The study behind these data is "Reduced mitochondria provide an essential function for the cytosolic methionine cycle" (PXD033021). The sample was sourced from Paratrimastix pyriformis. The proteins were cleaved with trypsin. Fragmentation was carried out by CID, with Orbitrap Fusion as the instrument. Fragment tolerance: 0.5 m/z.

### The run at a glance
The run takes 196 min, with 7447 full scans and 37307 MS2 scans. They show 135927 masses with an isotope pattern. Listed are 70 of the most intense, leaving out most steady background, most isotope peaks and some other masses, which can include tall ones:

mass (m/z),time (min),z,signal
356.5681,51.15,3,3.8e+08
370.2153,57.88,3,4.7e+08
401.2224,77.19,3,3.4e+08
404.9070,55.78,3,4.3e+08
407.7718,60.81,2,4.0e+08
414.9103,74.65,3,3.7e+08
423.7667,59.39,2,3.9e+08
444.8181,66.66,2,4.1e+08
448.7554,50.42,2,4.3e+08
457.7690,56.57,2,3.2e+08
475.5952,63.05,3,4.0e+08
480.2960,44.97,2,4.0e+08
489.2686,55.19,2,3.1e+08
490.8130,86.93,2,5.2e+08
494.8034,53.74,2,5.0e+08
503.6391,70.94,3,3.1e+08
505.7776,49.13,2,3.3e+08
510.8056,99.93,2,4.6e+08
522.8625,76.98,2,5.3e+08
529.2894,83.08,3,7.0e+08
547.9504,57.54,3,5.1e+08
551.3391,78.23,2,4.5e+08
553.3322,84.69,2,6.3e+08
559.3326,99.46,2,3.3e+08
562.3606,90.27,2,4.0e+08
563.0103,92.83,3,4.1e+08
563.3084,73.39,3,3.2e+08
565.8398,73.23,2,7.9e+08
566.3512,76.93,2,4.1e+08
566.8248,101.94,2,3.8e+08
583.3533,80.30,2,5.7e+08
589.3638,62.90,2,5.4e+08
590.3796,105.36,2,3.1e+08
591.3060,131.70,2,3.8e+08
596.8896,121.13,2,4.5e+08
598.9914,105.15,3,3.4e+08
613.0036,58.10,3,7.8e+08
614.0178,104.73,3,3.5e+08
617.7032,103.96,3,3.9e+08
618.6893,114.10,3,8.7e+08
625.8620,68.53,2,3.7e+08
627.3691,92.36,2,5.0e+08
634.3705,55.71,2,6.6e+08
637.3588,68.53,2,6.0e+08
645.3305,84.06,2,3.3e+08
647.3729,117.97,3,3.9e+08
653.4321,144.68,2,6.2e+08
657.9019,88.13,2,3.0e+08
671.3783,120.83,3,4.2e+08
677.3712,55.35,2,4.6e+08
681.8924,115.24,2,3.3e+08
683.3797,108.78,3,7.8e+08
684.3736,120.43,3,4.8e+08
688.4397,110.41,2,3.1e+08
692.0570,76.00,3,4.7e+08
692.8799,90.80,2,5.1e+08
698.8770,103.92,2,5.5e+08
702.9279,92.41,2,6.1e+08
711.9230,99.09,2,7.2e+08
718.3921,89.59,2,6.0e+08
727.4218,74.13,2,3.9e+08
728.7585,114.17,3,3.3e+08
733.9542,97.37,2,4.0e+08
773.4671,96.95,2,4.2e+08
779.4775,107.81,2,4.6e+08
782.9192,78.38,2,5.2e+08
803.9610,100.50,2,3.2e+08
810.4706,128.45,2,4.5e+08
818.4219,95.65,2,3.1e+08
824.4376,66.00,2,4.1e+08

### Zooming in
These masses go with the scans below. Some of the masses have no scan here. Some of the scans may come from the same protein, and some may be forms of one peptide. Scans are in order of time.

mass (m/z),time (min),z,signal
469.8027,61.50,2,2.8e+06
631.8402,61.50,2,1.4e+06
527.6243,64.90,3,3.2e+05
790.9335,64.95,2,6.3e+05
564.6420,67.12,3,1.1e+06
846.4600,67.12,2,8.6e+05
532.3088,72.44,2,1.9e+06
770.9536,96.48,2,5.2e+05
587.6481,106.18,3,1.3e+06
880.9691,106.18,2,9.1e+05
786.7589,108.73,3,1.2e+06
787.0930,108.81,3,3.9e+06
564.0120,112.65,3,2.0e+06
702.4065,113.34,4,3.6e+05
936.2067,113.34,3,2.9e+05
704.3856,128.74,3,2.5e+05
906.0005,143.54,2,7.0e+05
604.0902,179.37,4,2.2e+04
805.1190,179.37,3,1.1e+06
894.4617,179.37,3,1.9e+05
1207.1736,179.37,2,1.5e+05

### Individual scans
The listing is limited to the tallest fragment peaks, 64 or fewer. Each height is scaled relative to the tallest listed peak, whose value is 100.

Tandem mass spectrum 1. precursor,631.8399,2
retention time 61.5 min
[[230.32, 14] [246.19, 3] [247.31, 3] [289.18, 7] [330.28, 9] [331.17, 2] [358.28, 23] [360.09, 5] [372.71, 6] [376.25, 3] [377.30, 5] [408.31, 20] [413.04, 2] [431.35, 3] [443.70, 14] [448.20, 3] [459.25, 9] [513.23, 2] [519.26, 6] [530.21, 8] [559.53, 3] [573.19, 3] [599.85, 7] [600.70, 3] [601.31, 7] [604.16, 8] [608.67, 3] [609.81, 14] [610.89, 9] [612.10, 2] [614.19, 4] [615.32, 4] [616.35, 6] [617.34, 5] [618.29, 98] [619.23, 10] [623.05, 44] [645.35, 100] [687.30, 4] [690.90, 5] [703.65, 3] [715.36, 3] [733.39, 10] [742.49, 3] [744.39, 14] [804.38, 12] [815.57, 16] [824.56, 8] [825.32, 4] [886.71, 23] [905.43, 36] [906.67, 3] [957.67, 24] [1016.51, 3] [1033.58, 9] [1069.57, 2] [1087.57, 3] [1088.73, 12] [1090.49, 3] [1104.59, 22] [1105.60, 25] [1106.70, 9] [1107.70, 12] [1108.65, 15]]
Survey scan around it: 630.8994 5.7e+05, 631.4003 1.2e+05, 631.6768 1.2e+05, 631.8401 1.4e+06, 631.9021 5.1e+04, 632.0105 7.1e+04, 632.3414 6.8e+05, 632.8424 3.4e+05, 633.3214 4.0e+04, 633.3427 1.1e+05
Peak identities:
| m/z | ion |
|---|---|
| 645.35 | b4 |
| 618.29 | y6 |
| 623.05 | p-H2O^2+ |
| 905.43 | y9 |
| 957.67 | b8 |
| 358.28 | b1 |
| 815.57 | b6 |
| 744.39 | b5 |
| 804.38 | y8 |
| 619.23 | y6 isotope |
| 733.39 | y7 |
| 459.25 | b2 |
| 330.28 | a1 |
| 530.21 | b3 |
| 601.31 | y6-NH3 |
| 289.18 | y2-NH3 |
| 519.26 | y5 |
| 377.30 | y3 |
| 360.09 | y3-NH3 |
| 448.20 | y4 |
| 715.36 | y7-H2O |
| 513.23 | b3-NH3 |
Sequence: (+229.16)-QTADVAAAMR (high)
Protein: Lysosomal alpha-mannosidase (PAPYR_630, A0ABQ8UYI2)

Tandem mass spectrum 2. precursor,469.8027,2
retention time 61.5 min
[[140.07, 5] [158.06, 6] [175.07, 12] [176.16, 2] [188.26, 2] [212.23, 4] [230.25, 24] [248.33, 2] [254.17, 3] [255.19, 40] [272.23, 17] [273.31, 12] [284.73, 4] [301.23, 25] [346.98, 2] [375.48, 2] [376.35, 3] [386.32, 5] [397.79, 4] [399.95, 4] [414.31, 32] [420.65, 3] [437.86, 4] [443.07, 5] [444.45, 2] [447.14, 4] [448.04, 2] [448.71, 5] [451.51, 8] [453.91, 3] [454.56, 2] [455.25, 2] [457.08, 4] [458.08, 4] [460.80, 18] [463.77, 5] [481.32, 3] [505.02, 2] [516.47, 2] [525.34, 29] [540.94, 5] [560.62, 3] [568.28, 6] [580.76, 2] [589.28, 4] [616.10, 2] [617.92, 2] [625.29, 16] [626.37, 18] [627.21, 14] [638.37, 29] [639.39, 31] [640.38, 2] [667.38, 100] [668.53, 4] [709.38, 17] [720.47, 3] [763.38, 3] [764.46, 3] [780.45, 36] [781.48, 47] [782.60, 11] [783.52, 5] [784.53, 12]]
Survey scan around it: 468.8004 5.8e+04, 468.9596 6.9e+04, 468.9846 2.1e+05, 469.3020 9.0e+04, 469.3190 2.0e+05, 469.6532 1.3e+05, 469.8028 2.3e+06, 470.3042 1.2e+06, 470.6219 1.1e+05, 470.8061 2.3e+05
Peak identities:
| m/z | ion |
|---|---|
| 667.38 | b5 |
| 255.19 | y2-NH3 |
| 414.31 | b2 |
| 638.37 | y6 |
| 525.34 | y5 |
| 301.23 | b1 |
| 460.80 | p-H2O^2+ |
| 272.23 | y2 |
| 175.07 | y1 |
| 158.06 | y1-NH3 |
| 568.28 | b4 |
| 386.32 | a2 |
| 668.53 | b5 isotope |
| 764.46 | b6 |
| 254.17 | y2-H2O |
Sequence: (+229.16)-ALGPVPR (medium)
Protein: Choice-of-anchor D domain (PAPYR_2452, A0ABQ8URC5), if the peptide is right

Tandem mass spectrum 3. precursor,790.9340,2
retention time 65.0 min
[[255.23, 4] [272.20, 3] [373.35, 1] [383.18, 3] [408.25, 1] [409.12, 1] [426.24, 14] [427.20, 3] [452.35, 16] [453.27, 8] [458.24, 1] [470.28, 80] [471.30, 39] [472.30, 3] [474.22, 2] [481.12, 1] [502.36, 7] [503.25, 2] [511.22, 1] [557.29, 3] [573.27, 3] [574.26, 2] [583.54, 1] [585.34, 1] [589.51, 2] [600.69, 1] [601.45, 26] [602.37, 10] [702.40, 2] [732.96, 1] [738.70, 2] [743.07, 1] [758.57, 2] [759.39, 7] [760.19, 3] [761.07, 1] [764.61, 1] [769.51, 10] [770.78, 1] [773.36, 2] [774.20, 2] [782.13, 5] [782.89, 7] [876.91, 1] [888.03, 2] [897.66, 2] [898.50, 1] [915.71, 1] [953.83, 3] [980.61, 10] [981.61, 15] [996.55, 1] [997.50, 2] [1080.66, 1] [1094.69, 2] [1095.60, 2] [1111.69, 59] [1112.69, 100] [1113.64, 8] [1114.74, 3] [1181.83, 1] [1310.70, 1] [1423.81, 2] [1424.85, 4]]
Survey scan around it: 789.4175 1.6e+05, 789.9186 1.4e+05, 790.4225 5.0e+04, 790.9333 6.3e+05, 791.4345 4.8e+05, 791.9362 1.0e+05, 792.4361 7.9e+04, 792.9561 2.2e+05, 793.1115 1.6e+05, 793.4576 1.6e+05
Peak identities:
| m/z | ion |
|---|---|
| 470.28 | y4 |
| 1111.69 | b9 |
| 601.45 | b4 |
| 452.35 | y4-H2O |
| 602.37 | b4 isotope |
| 769.51 | b6 |
| 980.61 | y9 |
| 502.36 | b3 |
| 782.13 | p-H2O^2+ |
| 255.23 | y2-NH3 |
| 383.18 | b2-H2O |
| 272.20 | y2 |
| 1094.69 | b9-NH3 |
| 474.22 | a3 |
| 503.25 | b3 isotope |
| 585.34 | y5 |
Sequence: (+229.16)-GNTVPAQVDPTPR (high)
Protein: Lysosomal alpha-mannosidase (PAPYR_630, A0ABQ8UYI2)

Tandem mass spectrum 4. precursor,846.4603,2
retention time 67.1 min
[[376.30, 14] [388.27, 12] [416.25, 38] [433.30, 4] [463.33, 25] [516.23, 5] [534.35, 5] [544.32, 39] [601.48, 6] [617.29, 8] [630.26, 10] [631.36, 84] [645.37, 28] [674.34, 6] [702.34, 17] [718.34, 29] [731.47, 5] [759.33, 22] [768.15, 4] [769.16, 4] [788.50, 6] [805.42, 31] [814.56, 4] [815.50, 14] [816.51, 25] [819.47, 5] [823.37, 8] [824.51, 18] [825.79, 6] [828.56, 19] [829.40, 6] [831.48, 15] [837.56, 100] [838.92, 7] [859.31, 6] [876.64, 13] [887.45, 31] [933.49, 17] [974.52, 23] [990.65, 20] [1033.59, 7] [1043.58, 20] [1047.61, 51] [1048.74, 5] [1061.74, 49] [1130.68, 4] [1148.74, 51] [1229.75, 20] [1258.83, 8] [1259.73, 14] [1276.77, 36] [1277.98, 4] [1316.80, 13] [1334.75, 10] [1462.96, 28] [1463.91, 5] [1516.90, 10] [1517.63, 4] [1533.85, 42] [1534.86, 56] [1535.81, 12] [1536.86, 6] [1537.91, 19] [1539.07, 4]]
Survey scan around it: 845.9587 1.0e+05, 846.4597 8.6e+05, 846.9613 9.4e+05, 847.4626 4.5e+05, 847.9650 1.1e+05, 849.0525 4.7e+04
Peak identities:
| m/z | ion |
|---|---|
| 837.56 | p-H2O^2+ |
| 631.36 | y4 |
| 1047.61 | y10 |
| 1148.74 | y11 |
| 1061.74 | b9 |
| 544.32 | b2 |
| 416.25 | b1 |
| 1276.77 | y12 |
| 805.42 | y6 |
| 887.45 | b7 |
| 718.34 | y5 |
| 645.37 | b3 |
| 816.51 | b6 |
| 463.33 | y2 |
| 974.52 | b8 |
| 759.33 | b5 |
| 990.65 | y9 |
| 1043.58 | b9-H2O |
| 1229.75 | b11 |
| 702.34 | b4 |
| 933.49 | y8 |
| 1259.73 | y12-NH3 |
| 376.30 | y1 |
| 1316.80 | b12 |
| 876.64 | y7 |
| 388.27 | a1 |
| 617.29 | a3 |
| 1258.83 | y12-H2O |
| 1033.59 | a9 |
| 674.34 | a4 |
| 534.35 | y3 |
| 1048.74 | y10 isotope |
| 731.47 | a5 |
Sequence: (+229.16)-WQTGGGASSPASK(+229.16) (high)
Protein: Choice-of-anchor D domain (PAPYR_2452, A0ABQ8URC5)

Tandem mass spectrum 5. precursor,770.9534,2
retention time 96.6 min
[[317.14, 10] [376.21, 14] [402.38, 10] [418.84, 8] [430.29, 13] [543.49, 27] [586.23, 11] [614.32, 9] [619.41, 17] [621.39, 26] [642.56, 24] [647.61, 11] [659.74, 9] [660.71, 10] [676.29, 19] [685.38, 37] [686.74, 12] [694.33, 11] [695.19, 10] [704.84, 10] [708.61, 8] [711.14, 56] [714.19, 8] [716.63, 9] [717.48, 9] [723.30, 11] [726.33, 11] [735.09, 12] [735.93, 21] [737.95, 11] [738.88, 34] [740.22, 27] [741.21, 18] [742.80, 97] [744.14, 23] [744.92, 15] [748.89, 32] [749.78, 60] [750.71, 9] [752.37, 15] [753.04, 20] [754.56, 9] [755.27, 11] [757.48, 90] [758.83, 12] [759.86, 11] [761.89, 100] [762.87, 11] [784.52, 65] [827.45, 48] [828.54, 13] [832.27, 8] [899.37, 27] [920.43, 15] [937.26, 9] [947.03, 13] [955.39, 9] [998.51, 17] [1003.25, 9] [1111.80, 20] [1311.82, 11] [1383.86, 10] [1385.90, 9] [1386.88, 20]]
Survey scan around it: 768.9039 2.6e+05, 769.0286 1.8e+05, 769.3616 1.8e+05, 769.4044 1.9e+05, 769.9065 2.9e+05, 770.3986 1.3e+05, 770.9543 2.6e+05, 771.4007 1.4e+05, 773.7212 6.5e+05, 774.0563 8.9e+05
Peak identities:
| m/z | ion |
|---|---|
| 761.89 | p-H2O^2+ |
| 757.48 | b5 |
| 784.52 | y5 |
| 899.37 | y6 |
| 543.49 | b3 |
| 621.39 | y4 |
| 642.56 | b4 |
| 1111.80 | y8 |
| 998.51 | y7 |
| 920.43 | b6 |
| 376.21 | y1 |
| 430.29 | b2 |
| 317.14 | b1 |
| 402.38 | a2 |
Sequence: (+229.16)-SILVDYGSTK(+229.16) (high)
Protein: DRBM domain-containing protein (PAPYR_6072, A0ABQ8UKL7)

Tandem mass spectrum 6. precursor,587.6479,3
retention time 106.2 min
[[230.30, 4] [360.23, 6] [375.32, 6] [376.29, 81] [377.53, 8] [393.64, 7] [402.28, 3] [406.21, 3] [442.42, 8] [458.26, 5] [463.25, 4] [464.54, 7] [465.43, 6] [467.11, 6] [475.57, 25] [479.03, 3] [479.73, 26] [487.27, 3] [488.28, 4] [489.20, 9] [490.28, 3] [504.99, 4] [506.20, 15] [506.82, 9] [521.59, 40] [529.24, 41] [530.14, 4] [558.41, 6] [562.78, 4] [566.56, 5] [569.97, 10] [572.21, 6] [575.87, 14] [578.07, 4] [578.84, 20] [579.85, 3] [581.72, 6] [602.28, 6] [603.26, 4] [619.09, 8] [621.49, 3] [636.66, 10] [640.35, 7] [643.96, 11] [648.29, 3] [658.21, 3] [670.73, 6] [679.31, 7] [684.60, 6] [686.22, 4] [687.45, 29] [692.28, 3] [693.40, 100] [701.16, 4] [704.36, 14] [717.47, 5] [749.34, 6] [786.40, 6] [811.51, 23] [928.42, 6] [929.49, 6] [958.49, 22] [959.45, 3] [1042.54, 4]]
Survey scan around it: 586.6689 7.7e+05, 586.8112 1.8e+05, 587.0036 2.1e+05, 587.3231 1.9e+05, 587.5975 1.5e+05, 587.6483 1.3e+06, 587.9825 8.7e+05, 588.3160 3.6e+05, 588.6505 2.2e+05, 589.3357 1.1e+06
Peak identities:
| m/z | ion |
|---|---|
| 693.40 | b10^2+ |
| 376.29 | y1 |
| 529.24 | b7^2+ |
| 687.45 | y4-NH3 |
| 479.73 | b6^2+ |
| 475.57 | y2 or y6^2+ |
| 811.51 | b5 |
| 958.49 | b6 |
| 704.36 | y4 |
| 643.96 | b9^2+ |
| 402.28 | y5^2+ |
| 959.45 | b6 isotope |
| 648.29 | b4 |
Sequence: (+229.16)-TMEGYFVDNVK(+229.16) (fairly high)
Protein: Lysosomal alpha-mannosidase (PAPYR_630, A0ABQ8UYI2)

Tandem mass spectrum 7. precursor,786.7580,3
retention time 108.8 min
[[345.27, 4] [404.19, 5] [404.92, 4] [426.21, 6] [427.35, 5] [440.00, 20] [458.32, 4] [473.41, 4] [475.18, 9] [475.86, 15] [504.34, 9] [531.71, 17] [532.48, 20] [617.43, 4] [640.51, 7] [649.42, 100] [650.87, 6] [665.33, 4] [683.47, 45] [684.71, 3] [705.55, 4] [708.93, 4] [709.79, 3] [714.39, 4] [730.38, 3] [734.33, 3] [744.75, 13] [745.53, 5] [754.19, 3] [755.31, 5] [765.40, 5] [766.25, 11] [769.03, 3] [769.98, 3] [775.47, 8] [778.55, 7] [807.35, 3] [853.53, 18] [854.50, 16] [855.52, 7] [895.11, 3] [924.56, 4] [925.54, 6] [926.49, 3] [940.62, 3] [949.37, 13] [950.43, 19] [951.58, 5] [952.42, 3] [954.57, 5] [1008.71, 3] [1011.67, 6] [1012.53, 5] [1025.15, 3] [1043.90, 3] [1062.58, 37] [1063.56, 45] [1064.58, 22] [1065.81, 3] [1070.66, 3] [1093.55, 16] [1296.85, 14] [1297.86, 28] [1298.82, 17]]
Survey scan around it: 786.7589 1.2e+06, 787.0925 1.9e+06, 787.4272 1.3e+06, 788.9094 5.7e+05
Peak identities:
| m/z | ion |
|---|---|
| 1062.58 | b8 |
| 440.00 | b6^2+ |
| 853.53 | y8 |
| 531.71 | b8^2+ |
| 1296.85 | y13 |
| 949.37 | b7 |
| 475.18 | b7^2+ |
| 1011.67 | y10 |
| 1012.53 | y10 isotope |
| 924.56 | y9 |
| 705.55 | y14^2+ |
| 345.27 | y3 |
| 458.32 | y4 |
| 807.35 | b5 |
Sequence: (+229.16)-GEYNNAAIPSTSAPNALIAVR (fairly high)
Protein: Choice-of-anchor D domain (PAPYR_2452, A0ABQ8URC5)

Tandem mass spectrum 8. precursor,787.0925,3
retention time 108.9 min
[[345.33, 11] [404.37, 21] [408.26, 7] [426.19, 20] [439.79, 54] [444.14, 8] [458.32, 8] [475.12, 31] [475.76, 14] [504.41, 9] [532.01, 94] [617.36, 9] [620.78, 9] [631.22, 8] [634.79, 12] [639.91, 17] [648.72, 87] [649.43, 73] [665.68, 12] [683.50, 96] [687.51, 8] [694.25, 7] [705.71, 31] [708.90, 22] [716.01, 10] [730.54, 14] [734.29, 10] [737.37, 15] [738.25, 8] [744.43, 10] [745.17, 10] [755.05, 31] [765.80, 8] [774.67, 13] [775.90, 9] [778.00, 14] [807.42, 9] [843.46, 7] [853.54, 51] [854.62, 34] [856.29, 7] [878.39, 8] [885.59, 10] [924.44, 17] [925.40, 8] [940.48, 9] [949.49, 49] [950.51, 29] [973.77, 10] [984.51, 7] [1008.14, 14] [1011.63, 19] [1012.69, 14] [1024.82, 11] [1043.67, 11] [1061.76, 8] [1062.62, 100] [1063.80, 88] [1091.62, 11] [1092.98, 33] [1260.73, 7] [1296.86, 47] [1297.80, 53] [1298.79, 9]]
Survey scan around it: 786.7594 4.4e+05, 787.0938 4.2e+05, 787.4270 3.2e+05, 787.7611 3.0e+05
Peak identities:
| m/z | ion |
|---|---|
| 1062.62 | b8 |
| 648.72 | y13^2+ |
| 439.79 | b6^2+ |
| 853.54 | y8 |
| 949.49 | b7 |
| 1296.86 | y13 |
| 854.62 | y8 isotope |
| 1092.98 | b20^2+ |
| 705.71 | y14^2+ |
| 950.51 | b7 isotope |
| 708.90 | b12-H2O^2+ |
| 404.37 | b5^2+ |
| 1011.63 | y10 |
| 639.91 | y13-H2O^2+ |
| 1012.69 | y10 isotope |
| 345.33 | y3 |
| 885.59 | b16-H2O^2+ |
| 744.43 | b13-H2O^2+ |
| 807.42 | b5 |
| 878.39 | b6 |
| 458.32 | y4 |
Sequence: (+229.16)-GEYNNAAIPSTSAPNALIAVR via the M+1 peak (fairly high)
Protein: Choice-of-anchor D domain (PAPYR_2452, A0ABQ8URC5)

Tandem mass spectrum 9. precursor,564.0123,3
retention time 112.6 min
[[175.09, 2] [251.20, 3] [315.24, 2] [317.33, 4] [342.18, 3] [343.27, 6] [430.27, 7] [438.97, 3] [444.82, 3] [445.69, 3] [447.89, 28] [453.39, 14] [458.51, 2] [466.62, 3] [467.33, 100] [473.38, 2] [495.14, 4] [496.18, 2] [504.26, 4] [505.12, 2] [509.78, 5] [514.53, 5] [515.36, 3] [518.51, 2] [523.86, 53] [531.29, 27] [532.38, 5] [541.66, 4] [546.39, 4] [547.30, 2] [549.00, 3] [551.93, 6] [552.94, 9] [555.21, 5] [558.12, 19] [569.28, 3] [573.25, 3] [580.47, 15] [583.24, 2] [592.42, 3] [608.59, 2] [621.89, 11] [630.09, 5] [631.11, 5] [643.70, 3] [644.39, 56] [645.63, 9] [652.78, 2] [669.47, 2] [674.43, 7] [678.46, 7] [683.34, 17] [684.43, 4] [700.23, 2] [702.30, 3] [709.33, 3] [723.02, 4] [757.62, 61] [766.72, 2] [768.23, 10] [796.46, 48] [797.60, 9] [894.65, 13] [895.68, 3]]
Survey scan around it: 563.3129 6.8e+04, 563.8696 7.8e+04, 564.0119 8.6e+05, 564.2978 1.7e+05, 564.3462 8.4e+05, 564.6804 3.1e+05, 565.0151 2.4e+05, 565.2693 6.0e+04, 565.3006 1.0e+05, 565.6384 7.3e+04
Peak identities:
| m/z | ion |
|---|---|
| 467.33 | b6^2+ |
| 757.62 | y7 |
| 644.39 | y6 |
| 523.86 | b7^2+ |
| 796.46 | b5 |
| 447.89 | y8^2+ |
| 531.29 | y5 |
| 558.12 | p-H2O^3+ |
| 683.34 | b4 |
| 580.47 | b8^2+ |
| 894.65 | y8 |
| 621.89 | b9-H2O^2+ |
| 797.60 | b5 isotope |
| 430.27 | y4 |
| 674.43 | y12^2+ |
| 343.27 | b1 |
| 532.38 | y5 isotope |
| 317.33 | y3 |
| 723.02 | b11^2+ |
| 684.43 | b4 isotope |
| 569.28 | b3 |
| 895.68 | y8 isotope |
| 175.09 | y1 |
| 315.24 | a1 |
Sequence: (+229.16)-LPENIHLLTLAAR (high)
Protein: Lysosomal alpha-mannosidase (PAPYR_630, A0ABQ8UYI2)

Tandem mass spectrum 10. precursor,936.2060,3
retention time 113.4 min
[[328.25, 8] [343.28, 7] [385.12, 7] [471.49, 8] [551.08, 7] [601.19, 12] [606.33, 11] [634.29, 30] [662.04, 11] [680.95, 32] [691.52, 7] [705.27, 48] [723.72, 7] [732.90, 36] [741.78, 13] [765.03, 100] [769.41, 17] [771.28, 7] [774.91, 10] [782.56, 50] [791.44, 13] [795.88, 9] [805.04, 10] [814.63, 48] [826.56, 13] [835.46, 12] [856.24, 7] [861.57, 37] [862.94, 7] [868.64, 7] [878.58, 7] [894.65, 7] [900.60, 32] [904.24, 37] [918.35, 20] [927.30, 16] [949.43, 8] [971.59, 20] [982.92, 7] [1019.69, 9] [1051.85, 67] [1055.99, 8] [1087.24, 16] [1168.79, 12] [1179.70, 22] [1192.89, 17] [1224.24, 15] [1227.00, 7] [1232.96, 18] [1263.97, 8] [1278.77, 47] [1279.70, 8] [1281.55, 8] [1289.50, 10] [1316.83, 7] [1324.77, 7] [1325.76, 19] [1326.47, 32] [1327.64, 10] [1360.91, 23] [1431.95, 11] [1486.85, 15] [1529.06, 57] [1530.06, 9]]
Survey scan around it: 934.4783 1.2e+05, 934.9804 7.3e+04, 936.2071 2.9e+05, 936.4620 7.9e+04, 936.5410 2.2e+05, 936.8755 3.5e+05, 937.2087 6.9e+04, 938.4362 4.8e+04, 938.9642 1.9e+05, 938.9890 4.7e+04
Peak identities:
| m/z | ion |
|---|---|
| 765.03 | y14^2+ |
| 1051.85 | y19^2+ |
| 1529.06 | y14 |
| 705.27 | b4 |
| 814.63 | y15^2+ |
| 1278.77 | b9 |
| 680.95 | y12^2+ |
| 634.29 | b3 |
| 1360.91 | y12 |
| 1179.70 | b8 |
| 1232.96 | y22^2+ |
| 1192.89 | y10 |
| 769.41 | y6 |
| 1087.24 | y20^2+ |
| 1168.79 | y21^2+ |
| 1431.95 | y13 |
| 606.33 | a3 |
| 1530.06 | y14 isotope |
| 1019.69 | b17^2+ |
| 471.49 | b2 |
| 1279.70 | b9 isotope |
| 949.43 | b6 |
| 1263.97 | y11 |
| 343.28 | b1 |
Sequence: (+229.16)-LQYAPFTEVPAPAPAVRPAGPAK(+229.16) (high)
Protein: Ribonuclease CAF1 (PAPYR_4127, A0ABQ8UKJ9)

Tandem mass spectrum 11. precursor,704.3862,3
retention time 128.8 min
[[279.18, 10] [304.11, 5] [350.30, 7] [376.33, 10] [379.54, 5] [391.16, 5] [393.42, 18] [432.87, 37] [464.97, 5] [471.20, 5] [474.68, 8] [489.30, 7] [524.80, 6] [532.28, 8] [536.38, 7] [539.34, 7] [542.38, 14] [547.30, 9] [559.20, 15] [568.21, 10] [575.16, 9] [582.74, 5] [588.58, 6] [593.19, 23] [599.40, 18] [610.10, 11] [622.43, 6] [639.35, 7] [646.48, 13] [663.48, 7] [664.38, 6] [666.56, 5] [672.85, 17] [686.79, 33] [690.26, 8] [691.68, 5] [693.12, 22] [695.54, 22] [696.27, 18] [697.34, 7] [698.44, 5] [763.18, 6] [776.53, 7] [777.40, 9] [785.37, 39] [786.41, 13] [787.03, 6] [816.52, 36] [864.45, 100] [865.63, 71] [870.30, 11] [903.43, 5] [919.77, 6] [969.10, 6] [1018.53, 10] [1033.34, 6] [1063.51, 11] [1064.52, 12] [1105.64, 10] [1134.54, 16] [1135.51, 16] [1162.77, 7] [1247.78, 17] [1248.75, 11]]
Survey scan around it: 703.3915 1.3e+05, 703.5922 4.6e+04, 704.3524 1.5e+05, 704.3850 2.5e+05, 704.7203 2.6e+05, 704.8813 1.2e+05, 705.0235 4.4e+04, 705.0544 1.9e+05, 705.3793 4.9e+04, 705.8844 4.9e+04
Peak identities:
| m/z | ion |
|---|---|
| 864.45 | y7 |
| 865.63 | y7 isotope |
| 785.37 | b5 or y13^2+ |
| 432.87 | y7^2+ |
| 393.42 | b5^2+ |
| 599.40 | b4 |
| 696.27 | y5 |
| 672.85 | b10^2+ |
| 1247.78 | b9 |
| 1134.54 | b8 |
| 559.20 | y4 |
| 542.38 | b3 |
| 1248.75 | b9 isotope |
| 1063.51 | b7 |
| 870.30 | b13^2+ |
| 568.21 | b8^2+ |
| 532.28 | b7^2+ |
| 697.34 | y5 isotope |
| 489.30 | y8^2+ |
| 350.30 | y9^3+ |
| 969.10 | b15^2+ |
| 524.80 | y9^2+ |
| 919.77 | b14^2+ |
| 471.20 | b2 |
Sequence: (+229.16)-QIAGWYDALPAHWVVR (high)
Protein: Choice-of-anchor D domain (PAPYR_2452, A0ABQ8URC5)

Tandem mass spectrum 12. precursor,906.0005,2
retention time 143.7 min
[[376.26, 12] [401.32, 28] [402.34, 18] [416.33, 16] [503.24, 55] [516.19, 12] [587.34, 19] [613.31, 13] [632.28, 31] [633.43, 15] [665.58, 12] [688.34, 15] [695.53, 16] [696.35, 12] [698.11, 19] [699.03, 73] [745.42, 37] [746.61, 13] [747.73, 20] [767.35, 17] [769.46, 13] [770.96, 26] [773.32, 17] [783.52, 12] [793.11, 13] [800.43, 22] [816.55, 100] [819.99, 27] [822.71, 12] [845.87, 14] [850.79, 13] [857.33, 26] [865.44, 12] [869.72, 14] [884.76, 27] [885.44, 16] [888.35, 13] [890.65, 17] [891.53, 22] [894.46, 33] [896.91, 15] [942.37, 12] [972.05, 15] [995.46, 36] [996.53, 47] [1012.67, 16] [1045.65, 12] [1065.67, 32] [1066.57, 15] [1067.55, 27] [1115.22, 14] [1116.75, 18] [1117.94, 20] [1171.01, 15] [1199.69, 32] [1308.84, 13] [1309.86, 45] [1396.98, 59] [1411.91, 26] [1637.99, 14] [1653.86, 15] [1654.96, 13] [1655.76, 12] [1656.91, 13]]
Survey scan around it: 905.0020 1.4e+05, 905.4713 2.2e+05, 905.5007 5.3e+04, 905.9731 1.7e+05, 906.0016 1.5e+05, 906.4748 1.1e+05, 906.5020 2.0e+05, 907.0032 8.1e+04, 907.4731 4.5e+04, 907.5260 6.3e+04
Peak identities:
| m/z | ion |
|---|---|
| 816.55 | b6 |
| 503.24 | b3 |
| 745.42 | b5 |
| 995.46 | y8 |
| 632.28 | b4 |
| 401.32 | y3 |
| 1012.67 | b8 |
| 896.91 | p-H2O^2+ |
| 633.43 | b4 isotope |
| 1066.57 | y9 |
| 613.31 | y5 |
| 746.61 | b5 isotope |
| 1308.84 | y11 |
| 516.19 | y4 |
Sequence: (+229.16)-SADELAPVWPDILR (high)
Protein: Choice-of-anchor D domain (PAPYR_2452, A0ABQ8URC5)

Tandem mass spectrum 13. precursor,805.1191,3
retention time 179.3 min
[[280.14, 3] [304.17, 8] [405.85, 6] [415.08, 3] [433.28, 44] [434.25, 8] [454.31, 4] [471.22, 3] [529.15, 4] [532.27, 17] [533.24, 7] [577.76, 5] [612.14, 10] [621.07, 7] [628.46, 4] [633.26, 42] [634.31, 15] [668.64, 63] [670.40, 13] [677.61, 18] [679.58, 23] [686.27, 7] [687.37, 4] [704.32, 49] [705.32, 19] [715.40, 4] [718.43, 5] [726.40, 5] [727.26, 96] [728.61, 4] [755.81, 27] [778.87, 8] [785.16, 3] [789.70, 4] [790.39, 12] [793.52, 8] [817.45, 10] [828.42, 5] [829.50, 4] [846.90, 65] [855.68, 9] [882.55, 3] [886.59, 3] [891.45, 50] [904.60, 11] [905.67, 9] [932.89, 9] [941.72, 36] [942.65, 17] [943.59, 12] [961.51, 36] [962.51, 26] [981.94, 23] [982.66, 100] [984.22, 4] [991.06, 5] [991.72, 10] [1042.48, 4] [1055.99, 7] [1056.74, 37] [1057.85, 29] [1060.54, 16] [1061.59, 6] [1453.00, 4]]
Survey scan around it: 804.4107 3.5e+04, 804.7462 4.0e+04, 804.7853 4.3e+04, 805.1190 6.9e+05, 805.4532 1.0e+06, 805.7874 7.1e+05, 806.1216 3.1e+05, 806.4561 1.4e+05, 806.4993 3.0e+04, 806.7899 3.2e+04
Peak identities:
| m/z | ion |
|---|---|
| 727.26 | b12^2+ |
| 846.90 | b15-H2O^2+ |
| 668.64 | b11-H2O^2+ |
| 891.45 | b16^2+ |
| 704.32 | y6 |
| 433.28 | y3 |
| 633.26 | y5 |
| 1056.74 | b8 |
| 961.51 | y9 |
| 941.72 | b17^2+ or b7 |
| 1057.85 | b8 isotope |
| 755.81 | b13^2+ |
| 962.51 | y9 isotope |
| 981.94 | b18-H2O^2+ |
| 679.58 | y13^2+ |
| 705.32 | y6 isotope |
| 677.61 | b11^2+ |
| 532.27 | y4 |
| 1060.54 | y10 |
| 634.31 | y5 isotope |
| 670.40 | y13-H2O^2+ |
| 904.60 | y8 |
| 612.14 | b10-H2O^2+ |
| 817.45 | y7 |
| 855.68 | b15^2+ |
| 304.17 | y2 |
| 434.25 | y3 isotope |
| 793.52 | y15^2+ |
| 533.24 | y4 isotope |
| 621.07 | b10^2+ |
| 686.27 | y6-H2O |
| 1061.59 | y10 isotope |
| 828.42 | b6 |
| 991.06 | b18^2+ |
| 1453.00 | b12 |
| 715.40 | b5 |
| 628.46 | b4 |
| 886.59 | y8-H2O |
Sequence: (+229.16)-VDLASLLDPSLVGSIATVEER (high)
Protein: Lysosomal alpha-mannosidase (PAPYR_630, A0ABQ8UYI2)

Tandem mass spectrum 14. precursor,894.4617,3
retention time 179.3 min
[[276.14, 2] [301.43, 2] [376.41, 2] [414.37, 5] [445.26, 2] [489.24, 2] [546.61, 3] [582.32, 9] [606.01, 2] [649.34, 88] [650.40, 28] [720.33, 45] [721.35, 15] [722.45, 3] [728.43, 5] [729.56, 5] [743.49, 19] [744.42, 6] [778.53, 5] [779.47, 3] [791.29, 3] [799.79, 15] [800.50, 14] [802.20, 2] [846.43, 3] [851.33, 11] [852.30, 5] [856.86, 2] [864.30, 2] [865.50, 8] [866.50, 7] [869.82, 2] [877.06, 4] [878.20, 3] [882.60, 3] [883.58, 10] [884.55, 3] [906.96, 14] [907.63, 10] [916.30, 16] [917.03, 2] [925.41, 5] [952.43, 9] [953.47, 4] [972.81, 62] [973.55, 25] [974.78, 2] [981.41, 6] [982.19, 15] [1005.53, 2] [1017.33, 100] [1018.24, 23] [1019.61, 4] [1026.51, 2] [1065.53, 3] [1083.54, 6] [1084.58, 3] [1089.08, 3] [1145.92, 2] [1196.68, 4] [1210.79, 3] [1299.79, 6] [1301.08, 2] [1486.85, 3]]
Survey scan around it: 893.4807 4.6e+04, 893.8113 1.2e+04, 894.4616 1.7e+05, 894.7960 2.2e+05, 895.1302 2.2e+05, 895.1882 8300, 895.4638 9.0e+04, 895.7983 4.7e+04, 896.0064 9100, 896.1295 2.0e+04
Peak identities:
| m/z | ion |
|---|---|
| 1017.33 | b17^2+ |
| 649.34 | y5 |
| 972.81 | b16-H2O^2+ |
| 720.33 | y6 |
| 743.49 | b12^2+ |
| 916.30 | b15^2+ |
| 721.35 | y6 isotope |
| 799.79 | b13^2+ |
| 906.96 | b15-H2O^2+ |
| 851.33 | y7 |
| 907.63 | b7-H2O or b15-NH3^2+ |
| 952.43 | y8 |
| 582.32 | b4 |
| 865.50 | b14^2+ |
| 981.41 | b16^2+ |
| 1083.54 | y9 |
| 1299.79 | b11 |
| 925.41 | b7 |
| 414.37 | b2 |
| 852.30 | y7 isotope |
| 778.53 | b6 |
| 1196.68 | y10 |
| 953.47 | y8 isotope |
| 779.47 | b6 isotope |
| 1084.58 | y9 isotope |
| 276.14 | y2 |
| 1026.51 | b8 |
Sequence: (+229.16)-ALPAPVFTTDGWLMTMAPFETR (high)
Protein: Choice-of-anchor D domain (PAPYR_2452, A0ABQ8URC5)

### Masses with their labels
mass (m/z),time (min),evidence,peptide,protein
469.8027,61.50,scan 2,(+229.16)-ALGPVPR (uncertain),"Choice-of-anchor D domain (A0ABQ8URC5), if the peptide is right"
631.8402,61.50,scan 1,(+229.16)-QTADVAAAMR,Lysosomal alpha-mannosidase (A0ABQ8UYI2)
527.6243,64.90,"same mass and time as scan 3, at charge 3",(+229.16)-GNTVPAQVDPTPR,Lysosomal alpha-mannosidase (A0ABQ8UYI2)
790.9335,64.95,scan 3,(+229.16)-GNTVPAQVDPTPR,Lysosomal alpha-mannosidase (A0ABQ8UYI2)
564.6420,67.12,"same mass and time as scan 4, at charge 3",(+229.16)-WQTGGGASSPASK(+229.16),Choice-of-anchor D domain (A0ABQ8URC5)
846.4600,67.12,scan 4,(+229.16)-WQTGGGASSPASK(+229.16),Choice-of-anchor D domain (A0ABQ8URC5)
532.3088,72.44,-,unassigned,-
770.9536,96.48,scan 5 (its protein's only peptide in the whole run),(+229.16)-SILVDYGSTK(+229.16),DRBM domain-containing protein (A0ABQ8UKL7) (rests on one peptide)
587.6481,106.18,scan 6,(+229.16)-TMEGYFVDNVK(+229.16),Lysosomal alpha-mannosidase (A0ABQ8UYI2)
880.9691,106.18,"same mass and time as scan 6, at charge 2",(+229.16)-TMEGYFVDNVK(+229.16),Lysosomal alpha-mannosidase (A0ABQ8UYI2)
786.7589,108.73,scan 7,(+229.16)-GEYNNAAIPSTSAPNALIAVR,Choice-of-anchor D domain (A0ABQ8URC5)
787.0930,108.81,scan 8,(+229.16)-GEYNNAAIPSTSAPNALIAVR via the M+1 peak,Choice-of-anchor D domain (A0ABQ8URC5)
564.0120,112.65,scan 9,(+229.16)-LPENIHLLTLAAR,Lysosomal alpha-mannosidase (A0ABQ8UYI2)
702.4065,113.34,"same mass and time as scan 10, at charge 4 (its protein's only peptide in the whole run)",(+229.16)-LQYAPFTEVPAPAPAVRPAGPAK(+229.16),Ribonuclease CAF1 (A0ABQ8UKJ9) (rests on one peptide)
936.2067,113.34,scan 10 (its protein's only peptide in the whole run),(+229.16)-LQYAPFTEVPAPAPAVRPAGPAK(+229.16),Ribonuclease CAF1 (A0ABQ8UKJ9) (rests on one peptide)
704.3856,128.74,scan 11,(+229.16)-QIAGWYDALPAHWVVR,Choice-of-anchor D domain (A0ABQ8URC5)
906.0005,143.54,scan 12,(+229.16)-SADELAPVWPDILR,Choice-of-anchor D domain (A0ABQ8URC5)
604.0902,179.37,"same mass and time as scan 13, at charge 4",(+229.16)-VDLASLLDPSLVGSIATVEER,Lysosomal alpha-mannosidase (A0ABQ8UYI2)
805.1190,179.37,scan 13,(+229.16)-VDLASLLDPSLVGSIATVEER,Lysosomal alpha-mannosidase (A0ABQ8UYI2)
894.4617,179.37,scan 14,(+229.16)-ALPAPVFTTDGWLMTMAPFETR,Choice-of-anchor D domain (A0ABQ8URC5)
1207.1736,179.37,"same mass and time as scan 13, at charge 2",(+229.16)-VDLASLLDPSLVGSIATVEER,Lysosomal alpha-mannosidase (A0ABQ8UYI2)

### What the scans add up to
- Scans 1, 3, 6, 9 and 13: 5 peptides of Lysosomal alpha-mannosidase (PAPYR_630, A0ABQ8UYI2). These scans cover residues 67-77, 488-500, 837-846, 885-897 and 926-946 of its 1001 residues.
- Scans 4, 7, 8, 11, 12 and 14: 5 peptides of Choice-of-anchor D domain (PAPYR_2452, A0ABQ8URC5). These scans cover residues 189-202, 629-644, 1037-1058 and 1730-1763 of its 2863 residues. Scan 2 may belong here too.